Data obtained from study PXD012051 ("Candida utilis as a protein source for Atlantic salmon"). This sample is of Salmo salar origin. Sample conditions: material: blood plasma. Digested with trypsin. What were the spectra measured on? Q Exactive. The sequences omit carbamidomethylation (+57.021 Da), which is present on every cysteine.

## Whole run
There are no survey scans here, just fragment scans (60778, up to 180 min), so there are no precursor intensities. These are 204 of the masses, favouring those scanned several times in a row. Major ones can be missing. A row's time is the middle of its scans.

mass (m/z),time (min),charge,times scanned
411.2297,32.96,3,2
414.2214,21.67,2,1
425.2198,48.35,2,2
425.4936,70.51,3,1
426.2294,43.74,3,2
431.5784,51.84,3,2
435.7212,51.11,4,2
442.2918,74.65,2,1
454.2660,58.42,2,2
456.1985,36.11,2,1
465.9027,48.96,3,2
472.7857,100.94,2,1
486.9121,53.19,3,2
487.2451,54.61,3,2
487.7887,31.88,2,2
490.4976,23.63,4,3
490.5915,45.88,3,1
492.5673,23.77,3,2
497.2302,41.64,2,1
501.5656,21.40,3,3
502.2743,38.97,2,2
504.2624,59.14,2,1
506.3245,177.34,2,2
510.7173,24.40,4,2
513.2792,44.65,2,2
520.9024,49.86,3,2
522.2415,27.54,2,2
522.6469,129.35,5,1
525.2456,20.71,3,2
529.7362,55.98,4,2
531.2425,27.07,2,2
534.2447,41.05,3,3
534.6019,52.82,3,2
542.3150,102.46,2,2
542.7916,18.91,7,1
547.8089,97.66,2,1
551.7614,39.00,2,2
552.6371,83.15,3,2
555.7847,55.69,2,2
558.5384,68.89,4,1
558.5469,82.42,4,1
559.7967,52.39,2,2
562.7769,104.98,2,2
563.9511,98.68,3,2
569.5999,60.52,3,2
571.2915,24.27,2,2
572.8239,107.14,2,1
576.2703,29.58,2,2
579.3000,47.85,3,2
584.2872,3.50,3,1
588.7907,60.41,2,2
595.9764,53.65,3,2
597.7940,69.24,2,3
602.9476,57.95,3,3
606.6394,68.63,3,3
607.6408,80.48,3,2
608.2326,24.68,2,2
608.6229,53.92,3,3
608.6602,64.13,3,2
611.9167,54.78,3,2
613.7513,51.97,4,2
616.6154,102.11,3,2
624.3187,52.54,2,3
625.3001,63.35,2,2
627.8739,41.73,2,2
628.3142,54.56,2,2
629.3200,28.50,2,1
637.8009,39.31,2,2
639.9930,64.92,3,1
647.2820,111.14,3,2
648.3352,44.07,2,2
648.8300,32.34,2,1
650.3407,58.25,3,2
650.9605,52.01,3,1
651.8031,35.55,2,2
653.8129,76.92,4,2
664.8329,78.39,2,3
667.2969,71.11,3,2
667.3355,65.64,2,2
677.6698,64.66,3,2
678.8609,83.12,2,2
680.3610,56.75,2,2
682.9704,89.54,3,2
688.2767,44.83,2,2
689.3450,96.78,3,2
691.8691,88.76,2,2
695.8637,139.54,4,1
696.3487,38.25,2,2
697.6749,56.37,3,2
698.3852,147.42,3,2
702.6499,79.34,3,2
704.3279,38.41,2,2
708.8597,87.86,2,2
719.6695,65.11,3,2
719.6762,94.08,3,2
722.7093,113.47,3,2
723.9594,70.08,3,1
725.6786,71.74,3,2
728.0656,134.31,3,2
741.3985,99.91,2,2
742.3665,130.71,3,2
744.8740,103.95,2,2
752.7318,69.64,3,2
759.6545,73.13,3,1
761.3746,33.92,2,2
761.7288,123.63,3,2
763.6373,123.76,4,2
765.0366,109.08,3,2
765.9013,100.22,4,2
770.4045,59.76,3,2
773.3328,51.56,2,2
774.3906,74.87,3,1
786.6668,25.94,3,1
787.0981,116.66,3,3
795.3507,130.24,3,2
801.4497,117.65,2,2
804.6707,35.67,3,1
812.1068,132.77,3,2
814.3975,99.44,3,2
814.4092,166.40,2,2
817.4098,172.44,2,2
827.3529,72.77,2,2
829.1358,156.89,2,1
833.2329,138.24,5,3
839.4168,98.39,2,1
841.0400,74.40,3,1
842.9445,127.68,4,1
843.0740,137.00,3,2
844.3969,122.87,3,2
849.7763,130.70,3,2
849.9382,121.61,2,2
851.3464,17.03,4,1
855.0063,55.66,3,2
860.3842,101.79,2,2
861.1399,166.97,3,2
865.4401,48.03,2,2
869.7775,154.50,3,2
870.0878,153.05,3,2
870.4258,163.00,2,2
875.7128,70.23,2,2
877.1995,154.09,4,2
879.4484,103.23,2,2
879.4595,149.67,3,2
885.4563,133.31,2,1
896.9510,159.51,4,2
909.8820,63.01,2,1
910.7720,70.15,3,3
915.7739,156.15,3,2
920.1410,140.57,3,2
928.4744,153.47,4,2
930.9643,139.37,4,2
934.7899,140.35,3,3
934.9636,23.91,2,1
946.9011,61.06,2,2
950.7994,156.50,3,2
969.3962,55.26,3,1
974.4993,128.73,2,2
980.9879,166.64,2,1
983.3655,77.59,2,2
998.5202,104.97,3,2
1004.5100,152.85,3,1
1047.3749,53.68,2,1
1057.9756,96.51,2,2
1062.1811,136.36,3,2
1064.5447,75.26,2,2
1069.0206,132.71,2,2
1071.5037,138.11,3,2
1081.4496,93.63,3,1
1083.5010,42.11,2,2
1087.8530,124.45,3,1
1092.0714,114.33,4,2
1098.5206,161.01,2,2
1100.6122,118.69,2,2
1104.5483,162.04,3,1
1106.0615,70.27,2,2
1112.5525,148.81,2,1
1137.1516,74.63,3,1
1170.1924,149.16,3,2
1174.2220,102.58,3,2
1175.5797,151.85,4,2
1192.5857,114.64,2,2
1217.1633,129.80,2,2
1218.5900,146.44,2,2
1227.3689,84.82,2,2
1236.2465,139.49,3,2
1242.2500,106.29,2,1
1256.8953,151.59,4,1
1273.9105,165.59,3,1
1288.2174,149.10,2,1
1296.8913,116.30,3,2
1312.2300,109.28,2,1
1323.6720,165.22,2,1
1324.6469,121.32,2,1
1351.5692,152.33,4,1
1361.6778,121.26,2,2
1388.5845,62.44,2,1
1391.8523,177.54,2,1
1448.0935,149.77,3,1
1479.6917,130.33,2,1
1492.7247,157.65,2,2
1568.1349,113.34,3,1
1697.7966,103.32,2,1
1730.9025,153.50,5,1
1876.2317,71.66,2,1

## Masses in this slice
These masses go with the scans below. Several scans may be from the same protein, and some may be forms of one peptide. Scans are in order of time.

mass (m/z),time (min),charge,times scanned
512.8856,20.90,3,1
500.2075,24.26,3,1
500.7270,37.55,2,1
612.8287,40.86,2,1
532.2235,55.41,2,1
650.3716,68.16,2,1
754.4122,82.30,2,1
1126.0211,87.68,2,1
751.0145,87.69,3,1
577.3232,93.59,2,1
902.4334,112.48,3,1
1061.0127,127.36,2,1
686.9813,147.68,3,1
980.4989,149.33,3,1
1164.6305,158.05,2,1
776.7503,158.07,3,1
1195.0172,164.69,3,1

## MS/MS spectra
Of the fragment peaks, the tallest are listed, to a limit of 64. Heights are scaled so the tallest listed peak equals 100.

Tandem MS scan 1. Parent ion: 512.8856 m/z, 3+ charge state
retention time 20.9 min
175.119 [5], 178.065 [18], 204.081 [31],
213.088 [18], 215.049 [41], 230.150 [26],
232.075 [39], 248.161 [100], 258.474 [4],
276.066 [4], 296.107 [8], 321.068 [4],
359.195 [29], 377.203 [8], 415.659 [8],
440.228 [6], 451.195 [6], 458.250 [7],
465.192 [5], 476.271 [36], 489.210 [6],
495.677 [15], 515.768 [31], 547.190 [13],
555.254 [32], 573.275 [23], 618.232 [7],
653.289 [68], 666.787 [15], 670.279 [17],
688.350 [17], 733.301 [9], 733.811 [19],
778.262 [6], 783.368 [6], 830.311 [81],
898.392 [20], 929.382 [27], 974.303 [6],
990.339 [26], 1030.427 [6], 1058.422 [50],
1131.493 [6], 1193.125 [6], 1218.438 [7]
Candidate: ACCDDRAPDVETK
Probability correct: 0.99
From: Fibulin-1 (FBLN1, B5X3N0)
Peak assignments: 204.081 = a2, 213.088 = int PD, 230.150 = y2-H2O, 232.075 = b2, 248.161 = y2, 276.066 = int CD, 321.068 = int CC, 359.195 = y3-H2O, 377.203 = y3, 440.228 = int DRAP, 458.250 = y8²⁺, 476.271 = y4, 489.210 = y12³⁺, 515.768 = y9²⁺, 547.190 = int CDDR, 573.275 = y10²⁺, 653.289 = y11²⁺, 688.350 = y6, 733.301 = y12²⁺, 778.262 = b6

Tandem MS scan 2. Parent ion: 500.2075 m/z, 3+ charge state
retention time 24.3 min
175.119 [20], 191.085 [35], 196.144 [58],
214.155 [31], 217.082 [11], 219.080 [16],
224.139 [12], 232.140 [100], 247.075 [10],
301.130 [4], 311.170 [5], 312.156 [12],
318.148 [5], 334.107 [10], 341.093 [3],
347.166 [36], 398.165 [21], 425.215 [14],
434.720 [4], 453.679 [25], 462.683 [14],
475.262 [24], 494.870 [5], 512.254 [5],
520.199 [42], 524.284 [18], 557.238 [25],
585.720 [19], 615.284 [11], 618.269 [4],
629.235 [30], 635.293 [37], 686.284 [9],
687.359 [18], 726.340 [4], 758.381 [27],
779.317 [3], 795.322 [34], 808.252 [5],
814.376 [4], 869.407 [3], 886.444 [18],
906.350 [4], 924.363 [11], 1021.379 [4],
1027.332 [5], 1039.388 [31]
Candidate: QISMDECCKDGR
Probability correct: 0.99
From: Fibulin-1 (FBLN1, B5X3N0)
Peak assignments: 175.119 = y1, 191.085 = int SM-CO, 214.155 = a2, 219.080 = int SM, 224.139 = b2-H2O, 232.140 = y2, 247.075 = int MD, 311.170 = b3-H2O, 312.156 = b3-NH3, 318.148 = y5²⁺, 334.107 = int SMD, 347.166 = y3, 398.165 = y6²⁺, 453.679 = y7-H2O²⁺, 462.683 = y7²⁺, 475.262 = y4, 520.199 = y8²⁺, 557.238 = b5-H2O, 585.720 = y9²⁺, 618.269 = y5-NH3, 629.235 = y10²⁺, 635.293 = y5, 686.284 = b6-H2O, 795.322 = y6, 906.350 = y7-H2O, 924.363 = y7, 1021.379 = y8-H2O, 1039.388 = y8

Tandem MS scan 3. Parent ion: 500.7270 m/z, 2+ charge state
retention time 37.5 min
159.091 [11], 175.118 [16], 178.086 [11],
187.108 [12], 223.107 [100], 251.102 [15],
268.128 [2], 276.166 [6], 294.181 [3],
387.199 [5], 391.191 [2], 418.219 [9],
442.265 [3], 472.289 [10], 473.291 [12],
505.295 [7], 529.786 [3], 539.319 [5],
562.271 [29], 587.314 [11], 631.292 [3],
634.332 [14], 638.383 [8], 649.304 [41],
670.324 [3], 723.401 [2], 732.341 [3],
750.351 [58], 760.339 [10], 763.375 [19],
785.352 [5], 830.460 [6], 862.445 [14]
Candidate: SYTSGSWGR
Probability correct: 0.99
From: Olfactomedin-4 (si:ch211-194m7.8, A0A1S3KM81)
Peak assignments: 159.091 = imm. W, 175.118 = y1, 223.107 = a2, 251.102 = b2, 418.219 = y3, 562.271 = y5, 631.292 = y6-H2O, 649.304 = y6, 732.341 = y7-H2O, 750.351 = y7
Likely co-fragmented peptide: AKIEPVVEEMRAK/3 at m/z 500.61, with 442.265 = b4, 539.319 = b5, 634.332 = y5, 638.383 = b6, 763.375 = y6, 862.445 = y7

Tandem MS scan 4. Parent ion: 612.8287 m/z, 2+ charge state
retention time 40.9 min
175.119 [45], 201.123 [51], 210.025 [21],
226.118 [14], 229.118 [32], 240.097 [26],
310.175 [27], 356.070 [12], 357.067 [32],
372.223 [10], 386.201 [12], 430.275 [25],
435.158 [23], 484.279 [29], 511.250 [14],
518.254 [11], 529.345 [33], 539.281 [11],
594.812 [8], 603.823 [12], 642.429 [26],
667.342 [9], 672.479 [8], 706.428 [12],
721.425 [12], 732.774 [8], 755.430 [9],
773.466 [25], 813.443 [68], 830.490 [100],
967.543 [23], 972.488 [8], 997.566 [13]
Candidate: QEHGMIVGVVR
Probability correct: 0.99
From: Fibulin-1 (FBLN1, B5X3N0)
Peak assignments: 175.119 = y1, 240.097 = b2-H2O, 430.275 = y4, 435.158 = b4-NH3, 484.279 = y9²⁺, 529.345 = y5, 603.823 = parent-H2O²⁺, 642.429 = y6, 773.466 = y7, 830.490 = y8, 967.543 = y9

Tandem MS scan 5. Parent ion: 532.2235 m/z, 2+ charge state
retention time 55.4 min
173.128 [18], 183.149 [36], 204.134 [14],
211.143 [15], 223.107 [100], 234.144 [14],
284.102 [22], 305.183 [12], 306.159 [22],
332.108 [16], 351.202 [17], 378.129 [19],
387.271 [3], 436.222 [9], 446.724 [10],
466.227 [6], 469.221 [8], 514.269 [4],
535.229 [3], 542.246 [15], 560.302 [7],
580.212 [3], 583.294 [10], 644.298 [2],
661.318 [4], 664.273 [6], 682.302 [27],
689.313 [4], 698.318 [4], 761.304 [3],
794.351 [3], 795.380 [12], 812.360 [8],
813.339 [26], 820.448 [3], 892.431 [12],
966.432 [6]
Candidate: SYDDFMASK
Probability correct: 0.99
From: Olfactomedin-4 (si:ch211-194m7.8, A0A1S3KM81)
Peak assignments: 223.107 = a2, 234.144 = y2, 305.183 = y3, 378.129 = int DDF, 436.222 = y4, 583.294 = y5, 698.318 = y6, 813.339 = y7

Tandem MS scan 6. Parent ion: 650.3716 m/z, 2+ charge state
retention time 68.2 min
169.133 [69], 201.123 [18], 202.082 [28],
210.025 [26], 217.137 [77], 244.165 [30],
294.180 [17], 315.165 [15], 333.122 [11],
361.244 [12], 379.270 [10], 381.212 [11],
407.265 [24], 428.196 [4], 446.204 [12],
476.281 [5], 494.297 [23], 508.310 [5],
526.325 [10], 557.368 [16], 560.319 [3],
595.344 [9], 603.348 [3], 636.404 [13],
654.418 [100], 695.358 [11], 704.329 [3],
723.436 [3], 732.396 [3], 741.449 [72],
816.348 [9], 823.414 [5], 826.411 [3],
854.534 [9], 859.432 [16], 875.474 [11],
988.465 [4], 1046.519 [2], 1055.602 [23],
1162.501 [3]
Candidate: IMSNISPPVITK
Probability correct: 0.99
From: Olfactomedin-4 (si:ch211-194m7.8, A0A1S3KM81)
Peak assignments: 201.123 = int IS, 202.082 = int SN, 217.137 = a2, 294.180 = int PPV, 315.165 = int SNI, 333.122 = int MSN, 361.244 = y3, 381.212 = int SPPV, 407.265 = int PPVI, 428.196 = b4-H2O, 446.204 = b4, 476.281 = y9-NH3²⁺, 508.310 = int PPVIT, 557.368 = y5, 636.404 = y6-H2O, 654.418 = y6, 723.436 = y7-H2O, 741.449 = y7, 854.534 = y8, 1055.602 = y10

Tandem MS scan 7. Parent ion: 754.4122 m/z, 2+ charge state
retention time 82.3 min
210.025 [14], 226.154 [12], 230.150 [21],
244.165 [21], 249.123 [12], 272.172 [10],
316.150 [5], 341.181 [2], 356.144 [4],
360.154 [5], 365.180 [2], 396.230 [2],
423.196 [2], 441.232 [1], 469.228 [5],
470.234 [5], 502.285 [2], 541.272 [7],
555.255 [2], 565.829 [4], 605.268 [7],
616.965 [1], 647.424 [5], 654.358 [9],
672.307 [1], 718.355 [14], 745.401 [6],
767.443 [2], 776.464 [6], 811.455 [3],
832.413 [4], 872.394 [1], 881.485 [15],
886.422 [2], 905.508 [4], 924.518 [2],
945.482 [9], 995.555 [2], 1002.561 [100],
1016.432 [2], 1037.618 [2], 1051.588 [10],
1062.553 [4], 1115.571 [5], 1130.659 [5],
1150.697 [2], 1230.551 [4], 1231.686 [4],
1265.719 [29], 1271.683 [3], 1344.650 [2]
Candidate: EFTKPEEIVFLR
Probability correct: 0.99
From: Fibulin-1 (FBLN1, B5X3N0)
Peak assignments: 249.123 = a2, 356.144 = int PEE, 360.154 = b3-H2O, 469.228 = int PEEI, 565.829 = y9²⁺, 647.424 = y5, 745.401 = parent-H2O²⁺, 776.464 = y6, 905.508 = y7, 1002.561 = y8, 1130.659 = y9

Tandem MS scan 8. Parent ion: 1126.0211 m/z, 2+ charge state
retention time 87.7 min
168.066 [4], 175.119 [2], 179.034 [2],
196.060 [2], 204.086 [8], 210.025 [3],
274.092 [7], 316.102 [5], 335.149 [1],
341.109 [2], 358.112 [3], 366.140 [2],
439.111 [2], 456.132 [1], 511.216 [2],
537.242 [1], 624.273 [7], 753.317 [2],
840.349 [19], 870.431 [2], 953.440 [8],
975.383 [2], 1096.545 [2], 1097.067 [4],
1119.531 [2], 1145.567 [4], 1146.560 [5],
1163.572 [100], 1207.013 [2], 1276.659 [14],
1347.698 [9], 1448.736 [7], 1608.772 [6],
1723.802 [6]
Candidate: GIDNQDCTAIPLISESTTCR
Probability correct: 0.85
Also possible: GIDNQDCTALPLISESTTCR (prob. 0.10)
From: Fibulin-1 (FBLN1, B5X3N0)
Peak assignments for the leading candidate: 175.119 = y1, 335.149 = y2, 511.216 = b5-NH3, 537.242 = y4, 624.273 = y5, 753.317 = y6, 840.349 = y7, 953.440 = y8, 975.383 = b9, 1145.567 = y10-H2O, 1146.560 = y10-NH3, 1163.572 = y10, 1276.659 = y11, 1347.698 = y12, 1448.736 = y13, 1608.772 = y14, 1723.802 = y15

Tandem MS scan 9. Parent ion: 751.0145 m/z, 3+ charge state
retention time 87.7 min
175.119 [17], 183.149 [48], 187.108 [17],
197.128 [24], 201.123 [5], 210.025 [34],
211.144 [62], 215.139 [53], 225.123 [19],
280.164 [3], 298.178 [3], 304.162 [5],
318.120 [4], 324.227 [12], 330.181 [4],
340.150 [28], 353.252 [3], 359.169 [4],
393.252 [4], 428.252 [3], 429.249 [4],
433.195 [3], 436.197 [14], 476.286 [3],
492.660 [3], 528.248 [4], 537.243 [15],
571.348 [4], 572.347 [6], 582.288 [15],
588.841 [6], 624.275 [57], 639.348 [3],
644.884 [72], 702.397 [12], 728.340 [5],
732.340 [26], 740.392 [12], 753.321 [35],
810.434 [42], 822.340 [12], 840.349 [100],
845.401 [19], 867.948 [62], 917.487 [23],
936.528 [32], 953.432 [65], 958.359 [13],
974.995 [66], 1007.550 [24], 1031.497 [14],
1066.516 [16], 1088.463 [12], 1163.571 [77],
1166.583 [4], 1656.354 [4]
Same neutral mass as scan 8, at another charge and at about the same time. Recurring here: that scan's y1, y4, y5, y6, y7, y8 and y10.
Candidate: GIDNQDCTAIPLISESTTCR
Probability correct: 0.85
Also possible: GIDNQDCTALPLISESTTCR (prob. 0.10)
From: Fibulin-1 (FBLN1, B5X3N0)
Peak assignments for the leading candidate: 175.119 = y1, 318.120 = y2-NH3, 324.227 = int IPL, 436.197 = y3, 537.243 = y4, 582.288 = y10²⁺, 624.275 = y5, 753.321 = y6, 822.340 = y7-H2O, 840.349 = y7, 953.432 = y8, 958.359 = b9-NH3, 1066.516 = y9, 1088.463 = b10, 1163.571 = y10

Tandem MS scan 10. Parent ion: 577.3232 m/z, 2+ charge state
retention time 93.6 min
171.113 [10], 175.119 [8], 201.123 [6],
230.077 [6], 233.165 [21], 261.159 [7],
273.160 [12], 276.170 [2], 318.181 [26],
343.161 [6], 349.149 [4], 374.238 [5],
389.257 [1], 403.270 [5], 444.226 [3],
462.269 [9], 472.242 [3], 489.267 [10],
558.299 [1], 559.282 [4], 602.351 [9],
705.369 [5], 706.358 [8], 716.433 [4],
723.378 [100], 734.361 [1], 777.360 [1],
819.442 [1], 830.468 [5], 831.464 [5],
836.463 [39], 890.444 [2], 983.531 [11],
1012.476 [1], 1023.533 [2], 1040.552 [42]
Candidate: IGFIFNSISR
Probability correct: 0.99
From: Fibulin-1 (FBLN1, B5X3N0)
Peak assignments: 171.113 = b2, 175.119 = y1, 201.123 = int SI, 233.165 = int FI-CO, 261.159 = int FI, 318.181 = b3, 349.149 = int FNS, 462.269 = y4, 558.299 = y5-H2O, 559.282 = y5-NH3, 705.369 = y6-H2O, 706.358 = y6-NH3, 723.378 = y6, 819.442 = y7-NH3, 836.463 = y7, 983.531 = y8, 1023.533 = y9-NH3, 1040.552 = y9
Likely co-fragmented peptide: FKLEQSYDLIDNLK/3 at m/z 575.97, with 276.170 = b2, 374.238 = y3, 389.257 = b3, 489.267 = y4, 602.351 = y5, 830.468 = y7

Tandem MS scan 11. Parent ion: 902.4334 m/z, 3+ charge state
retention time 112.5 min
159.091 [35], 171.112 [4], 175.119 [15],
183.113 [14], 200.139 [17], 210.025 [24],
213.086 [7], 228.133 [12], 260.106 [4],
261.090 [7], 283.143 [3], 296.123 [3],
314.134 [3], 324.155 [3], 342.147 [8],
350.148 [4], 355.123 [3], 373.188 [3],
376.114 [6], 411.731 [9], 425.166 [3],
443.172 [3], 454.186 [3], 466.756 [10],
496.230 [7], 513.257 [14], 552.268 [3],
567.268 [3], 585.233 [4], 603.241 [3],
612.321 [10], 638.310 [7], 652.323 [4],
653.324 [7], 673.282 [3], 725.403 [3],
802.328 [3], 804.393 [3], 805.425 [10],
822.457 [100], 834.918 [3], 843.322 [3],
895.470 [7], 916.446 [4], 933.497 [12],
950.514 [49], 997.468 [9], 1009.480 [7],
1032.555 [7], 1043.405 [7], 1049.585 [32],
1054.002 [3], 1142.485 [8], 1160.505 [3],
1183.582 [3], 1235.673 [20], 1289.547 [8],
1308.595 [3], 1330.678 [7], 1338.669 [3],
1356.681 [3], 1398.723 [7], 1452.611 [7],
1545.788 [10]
Candidate: QVMEDQEGSGVFYWVQPLVNSHR
Probability correct: 0.99
From: Olfactomedin-4 (si:ch211-194m7.8, A0A1S3KM81)
Peak assignments: 159.091 = imm. W, 175.119 = y1, 200.139 = a2, 228.133 = b2, 261.090 = int ME, 342.147 = b3-NH3, 350.148 = int YW, 376.114 = int MED, 411.731 = y7²⁺, 466.756 = y8-H2O²⁺, 496.230 = y4-NH3, 513.257 = y4, 585.233 = b5-H2O, 603.241 = b5, 612.321 = y5, 725.403 = y6, 805.425 = y7-NH3, 822.457 = y7, 843.322 = b7-NH3, 933.497 = y8-NH3, 950.514 = y8, 1032.555 = y9-NH3, 1043.405 = b10-H2O, 1049.585 = y9, 1142.485 = b11-H2O, 1235.673 = y10, 1289.547 = b12-H2O, 1398.723 = y11, 1452.611 = b13-H2O, 1545.788 = y12

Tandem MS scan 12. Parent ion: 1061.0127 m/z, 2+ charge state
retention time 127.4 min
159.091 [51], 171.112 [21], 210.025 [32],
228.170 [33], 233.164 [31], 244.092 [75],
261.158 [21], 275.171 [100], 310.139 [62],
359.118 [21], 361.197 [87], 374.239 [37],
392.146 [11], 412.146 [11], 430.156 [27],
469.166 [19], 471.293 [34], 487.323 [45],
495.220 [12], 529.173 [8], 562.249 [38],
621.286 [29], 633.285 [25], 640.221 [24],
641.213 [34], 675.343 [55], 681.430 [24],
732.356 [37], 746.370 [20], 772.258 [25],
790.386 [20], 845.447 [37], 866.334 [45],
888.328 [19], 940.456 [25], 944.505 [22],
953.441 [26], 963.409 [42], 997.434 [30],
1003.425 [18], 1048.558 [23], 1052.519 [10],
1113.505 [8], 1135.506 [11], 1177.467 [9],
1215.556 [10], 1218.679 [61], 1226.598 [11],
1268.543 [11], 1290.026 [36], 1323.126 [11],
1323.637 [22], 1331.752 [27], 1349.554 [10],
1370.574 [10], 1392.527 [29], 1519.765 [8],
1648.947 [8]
Candidate: AGDADGDGMIGIDEFAVLVKQ
Probability correct: 0.90
From: Parvalbumin beta 1 (Q91482)
Peak assignments: 244.092 = b3, 275.171 = y2, 359.118 = int GDAD, 374.239 = y3, 392.146 = int DEF, 412.146 = b5-H2O, 430.156 = b5, 469.166 = b6-H2O, 487.323 = y4, 641.213 = b8-H2O, 772.258 = b9-H2O, 1048.558 = y9, 1218.679 = y11, 1331.752 = y12

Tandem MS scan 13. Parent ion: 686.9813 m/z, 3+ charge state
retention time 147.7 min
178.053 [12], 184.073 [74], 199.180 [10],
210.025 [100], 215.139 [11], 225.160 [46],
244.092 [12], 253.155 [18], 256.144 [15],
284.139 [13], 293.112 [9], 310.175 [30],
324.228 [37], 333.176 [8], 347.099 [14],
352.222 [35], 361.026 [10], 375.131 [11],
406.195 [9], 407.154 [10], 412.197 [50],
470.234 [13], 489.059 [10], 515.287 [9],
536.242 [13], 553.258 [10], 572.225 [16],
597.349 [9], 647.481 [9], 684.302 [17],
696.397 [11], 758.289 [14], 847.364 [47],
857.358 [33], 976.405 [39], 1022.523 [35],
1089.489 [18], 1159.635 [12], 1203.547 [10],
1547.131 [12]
Candidate: GECPWQVLLEYMNEYK
Probability correct: 0.99
From: Coagulation factor VII (LOC106574661, A0A1S3MTM9)
Peak assignments: 310.175 = y2, 347.099 = b3, 375.131 = int MNE, 406.195 = int LEY, 407.154 = int NEY, 412.197 = int PWQ, 553.258 = y4, 572.225 = int CPWQ, 684.302 = y5, 758.289 = b6, 847.364 = y6, 857.358 = b7, 976.405 = y7, 1089.489 = y8

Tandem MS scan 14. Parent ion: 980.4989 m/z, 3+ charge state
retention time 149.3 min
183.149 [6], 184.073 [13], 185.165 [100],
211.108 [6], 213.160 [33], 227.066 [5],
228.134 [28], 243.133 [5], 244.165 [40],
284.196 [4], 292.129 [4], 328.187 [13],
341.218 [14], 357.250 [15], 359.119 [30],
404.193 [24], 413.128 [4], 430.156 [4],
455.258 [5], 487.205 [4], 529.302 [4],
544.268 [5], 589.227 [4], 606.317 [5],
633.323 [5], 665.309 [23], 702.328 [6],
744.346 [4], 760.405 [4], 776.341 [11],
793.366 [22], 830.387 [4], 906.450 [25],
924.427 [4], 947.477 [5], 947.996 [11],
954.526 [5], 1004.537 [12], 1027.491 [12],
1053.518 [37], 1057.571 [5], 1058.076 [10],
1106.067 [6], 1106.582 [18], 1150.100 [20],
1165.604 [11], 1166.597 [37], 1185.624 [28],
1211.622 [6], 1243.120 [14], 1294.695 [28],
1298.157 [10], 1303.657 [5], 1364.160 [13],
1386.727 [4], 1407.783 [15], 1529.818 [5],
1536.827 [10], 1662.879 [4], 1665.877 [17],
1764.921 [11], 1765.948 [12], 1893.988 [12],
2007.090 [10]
Candidate: VIDQDASGFIEVEELKLFLQNFCPK
Probability correct: 0.99
From: Parvalbumin beta 1 (Q91482)
Peak assignments: 185.165 = a2, 213.160 = b2, 243.133 = int IE, 244.165 = y2, 292.129 = int SGF, 328.187 = b3, 359.119 = int DQD, 404.193 = y3, 430.156 = int DQDA, 487.205 = int EVEE, 665.309 = y5, 760.405 = y12-NH3²⁺, 776.341 = y6-NH3, 793.366 = y6, 906.450 = y7, 947.477 = y15²⁺, 1053.518 = y8, 1106.067 = y18²⁺, 1166.597 = y9, 1294.695 = y10, 1298.157 = y22-NH3²⁺, 1364.160 = y23²⁺, 1407.783 = y11, 1536.827 = y12, 1665.877 = y13, 1764.921 = y14, 1893.988 = y15, 2007.090 = y16

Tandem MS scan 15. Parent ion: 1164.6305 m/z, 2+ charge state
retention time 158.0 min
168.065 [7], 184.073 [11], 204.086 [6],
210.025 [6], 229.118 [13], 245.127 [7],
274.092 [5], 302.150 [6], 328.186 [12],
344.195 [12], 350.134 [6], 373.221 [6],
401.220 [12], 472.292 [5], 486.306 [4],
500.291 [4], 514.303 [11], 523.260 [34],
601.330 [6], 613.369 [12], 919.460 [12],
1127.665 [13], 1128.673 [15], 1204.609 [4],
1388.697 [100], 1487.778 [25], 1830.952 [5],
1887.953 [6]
Candidate: EVVLGPFVVPVCLPALDGSFGR
Probability correct: 0.90
From: Coagulation factor VII (LOC106574661, A0A1S3MTM9)
Peak assignments: 229.118 = b2, 245.127 = int PF, 302.150 = int GPF, 328.186 = b3, 344.195 = int PFV, 401.220 = int GPFV, 523.260 = y5, 919.460 = y9, 1388.697 = y13, 1830.952 = y17

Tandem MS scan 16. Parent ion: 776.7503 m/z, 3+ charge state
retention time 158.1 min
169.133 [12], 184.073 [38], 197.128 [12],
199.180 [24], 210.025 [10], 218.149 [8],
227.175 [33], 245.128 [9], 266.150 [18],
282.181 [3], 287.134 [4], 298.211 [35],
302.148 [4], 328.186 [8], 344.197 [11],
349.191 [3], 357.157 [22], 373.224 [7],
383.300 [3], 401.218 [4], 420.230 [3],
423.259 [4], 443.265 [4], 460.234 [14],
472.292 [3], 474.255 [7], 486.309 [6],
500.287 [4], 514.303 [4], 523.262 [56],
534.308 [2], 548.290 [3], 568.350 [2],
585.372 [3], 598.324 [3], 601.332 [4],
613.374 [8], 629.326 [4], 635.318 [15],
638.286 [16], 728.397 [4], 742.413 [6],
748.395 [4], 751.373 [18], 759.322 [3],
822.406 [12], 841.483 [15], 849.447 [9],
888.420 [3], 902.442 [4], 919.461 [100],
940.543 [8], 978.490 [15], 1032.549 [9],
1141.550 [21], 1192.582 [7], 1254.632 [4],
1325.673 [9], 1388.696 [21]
Same neutral mass as scan 15, at another charge and at about the same time. The peaks in common include scan 15's b3, y5, y9 and y13.
Candidate: EVVLGPFVVPVCLPALDGSFGR
Probability correct: 0.99
From: Coagulation factor VII (LOC106574661, A0A1S3MTM9)
Peak assignments: 169.133 = int VP-CO, 197.128 = int VP, 245.128 = int PF, 282.181 = int LPA, 302.148 = int GPF, 328.186 = b3, 344.197 = int PFV, 357.157 = int PVC, 401.218 = int GPFV, 423.259 = b4-H2O, 443.265 = int PFVV, 460.234 = y9²⁺, 523.262 = y5, 638.286 = y6, 742.413 = b7, 751.373 = y7, 822.406 = y8, 841.483 = b8, 902.442 = y9-NH3, 919.461 = y9, 940.543 = b9, 1032.549 = y10, 1192.582 = y11, 1388.696 = y13
Likely co-fragmented peptide: LLALYETISQAMKA/2 at m/z 776.43, with 218.149 = y2, 227.175 = b2, 298.211 = b3, 349.191 = y3, 635.318 = y6, 748.395 = y7, 849.447 = y8, 978.490 = y9, 1141.550 = y10, 1254.632 = y11, 1325.673 = y12

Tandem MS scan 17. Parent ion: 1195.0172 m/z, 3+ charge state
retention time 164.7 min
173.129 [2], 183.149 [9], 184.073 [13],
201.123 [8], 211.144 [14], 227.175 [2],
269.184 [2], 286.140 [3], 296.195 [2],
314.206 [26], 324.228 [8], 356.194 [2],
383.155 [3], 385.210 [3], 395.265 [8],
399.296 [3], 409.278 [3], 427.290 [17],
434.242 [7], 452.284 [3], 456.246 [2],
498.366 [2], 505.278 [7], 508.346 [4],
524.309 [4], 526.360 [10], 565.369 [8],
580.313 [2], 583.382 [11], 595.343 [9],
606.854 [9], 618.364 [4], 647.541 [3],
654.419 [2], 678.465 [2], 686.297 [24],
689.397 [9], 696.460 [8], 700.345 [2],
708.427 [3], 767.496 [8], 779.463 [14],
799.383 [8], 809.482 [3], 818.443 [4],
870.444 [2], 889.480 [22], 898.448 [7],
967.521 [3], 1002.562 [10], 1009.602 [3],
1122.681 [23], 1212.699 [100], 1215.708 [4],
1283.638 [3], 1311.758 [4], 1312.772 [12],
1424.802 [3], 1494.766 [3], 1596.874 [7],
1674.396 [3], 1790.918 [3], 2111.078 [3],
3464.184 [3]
Candidate: unidentified

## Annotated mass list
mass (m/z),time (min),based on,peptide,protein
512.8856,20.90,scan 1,ACCDDRAPDVETK,FBLN1
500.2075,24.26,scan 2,QISMDECCKDGR,FBLN1
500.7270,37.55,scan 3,SYTSGSWGR,si:ch211-194m7.8
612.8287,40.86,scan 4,QEHGMIVGVVR,FBLN1
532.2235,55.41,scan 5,SYDDFMASK,si:ch211-194m7.8
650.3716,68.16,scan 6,IMSNISPPVITK,si:ch211-194m7.8
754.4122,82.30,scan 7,EFTKPEEIVFLR,FBLN1
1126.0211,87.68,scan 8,GIDNQDCTAIPLISESTTCR,FBLN1
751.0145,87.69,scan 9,GIDNQDCTAIPLISESTTCR,FBLN1
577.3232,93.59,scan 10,IGFIFNSISR,FBLN1
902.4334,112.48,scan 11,QVMEDQEGSGVFYWVQPLVNSHR,si:ch211-194m7.8
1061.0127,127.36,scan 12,AGDADGDGMIGIDEFAVLVKQ,Parvalbumin beta 1 (Q91482)
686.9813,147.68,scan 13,GECPWQVLLEYMNEYK,Coagulation factor VII (A0A1S3MTM9)
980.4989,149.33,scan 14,VIDQDASGFIEVEELKLFLQNFCPK,Parvalbumin beta 1 (Q91482)
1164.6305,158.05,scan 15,EVVLGPFVVPVCLPALDGSFGR,Coagulation factor VII (A0A1S3MTM9)
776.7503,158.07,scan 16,EVVLGPFVVPVCLPALDGSFGR,Coagulation factor VII (A0A1S3MTM9)
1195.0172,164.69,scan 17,not assigned,-

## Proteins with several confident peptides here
- Scans 1, 2, 4, 7, 8, 9 and 10: 6 peptides of Fibulin-1 (FBLN1, B5X3N0). These scans cover residues 22-33, 36-55, 134-146, 373-382, 596-607 and 641-651 of its 693 residues.
- Scans 3, 5, 6 and 11: 4 peptides of Olfactomedin-4 (si:ch211-194m7.8, A0A1S3KM81). These scans cover residues 189-200, 207-215, 219-241 and 251-259 of its 458 residues.
- Scans 12 and 14: 2 peptides of Parvalbumin beta 1 (Q91482). These scans cover residues 50-74 and 89-109 of its 109 residues.
- Scans 13, 15 and 16: 2 peptides of Coagulation factor VII (LOC106574661, A0A1S3MTM9). These scans cover residues 211-226 and 299-320 of its 437 residues.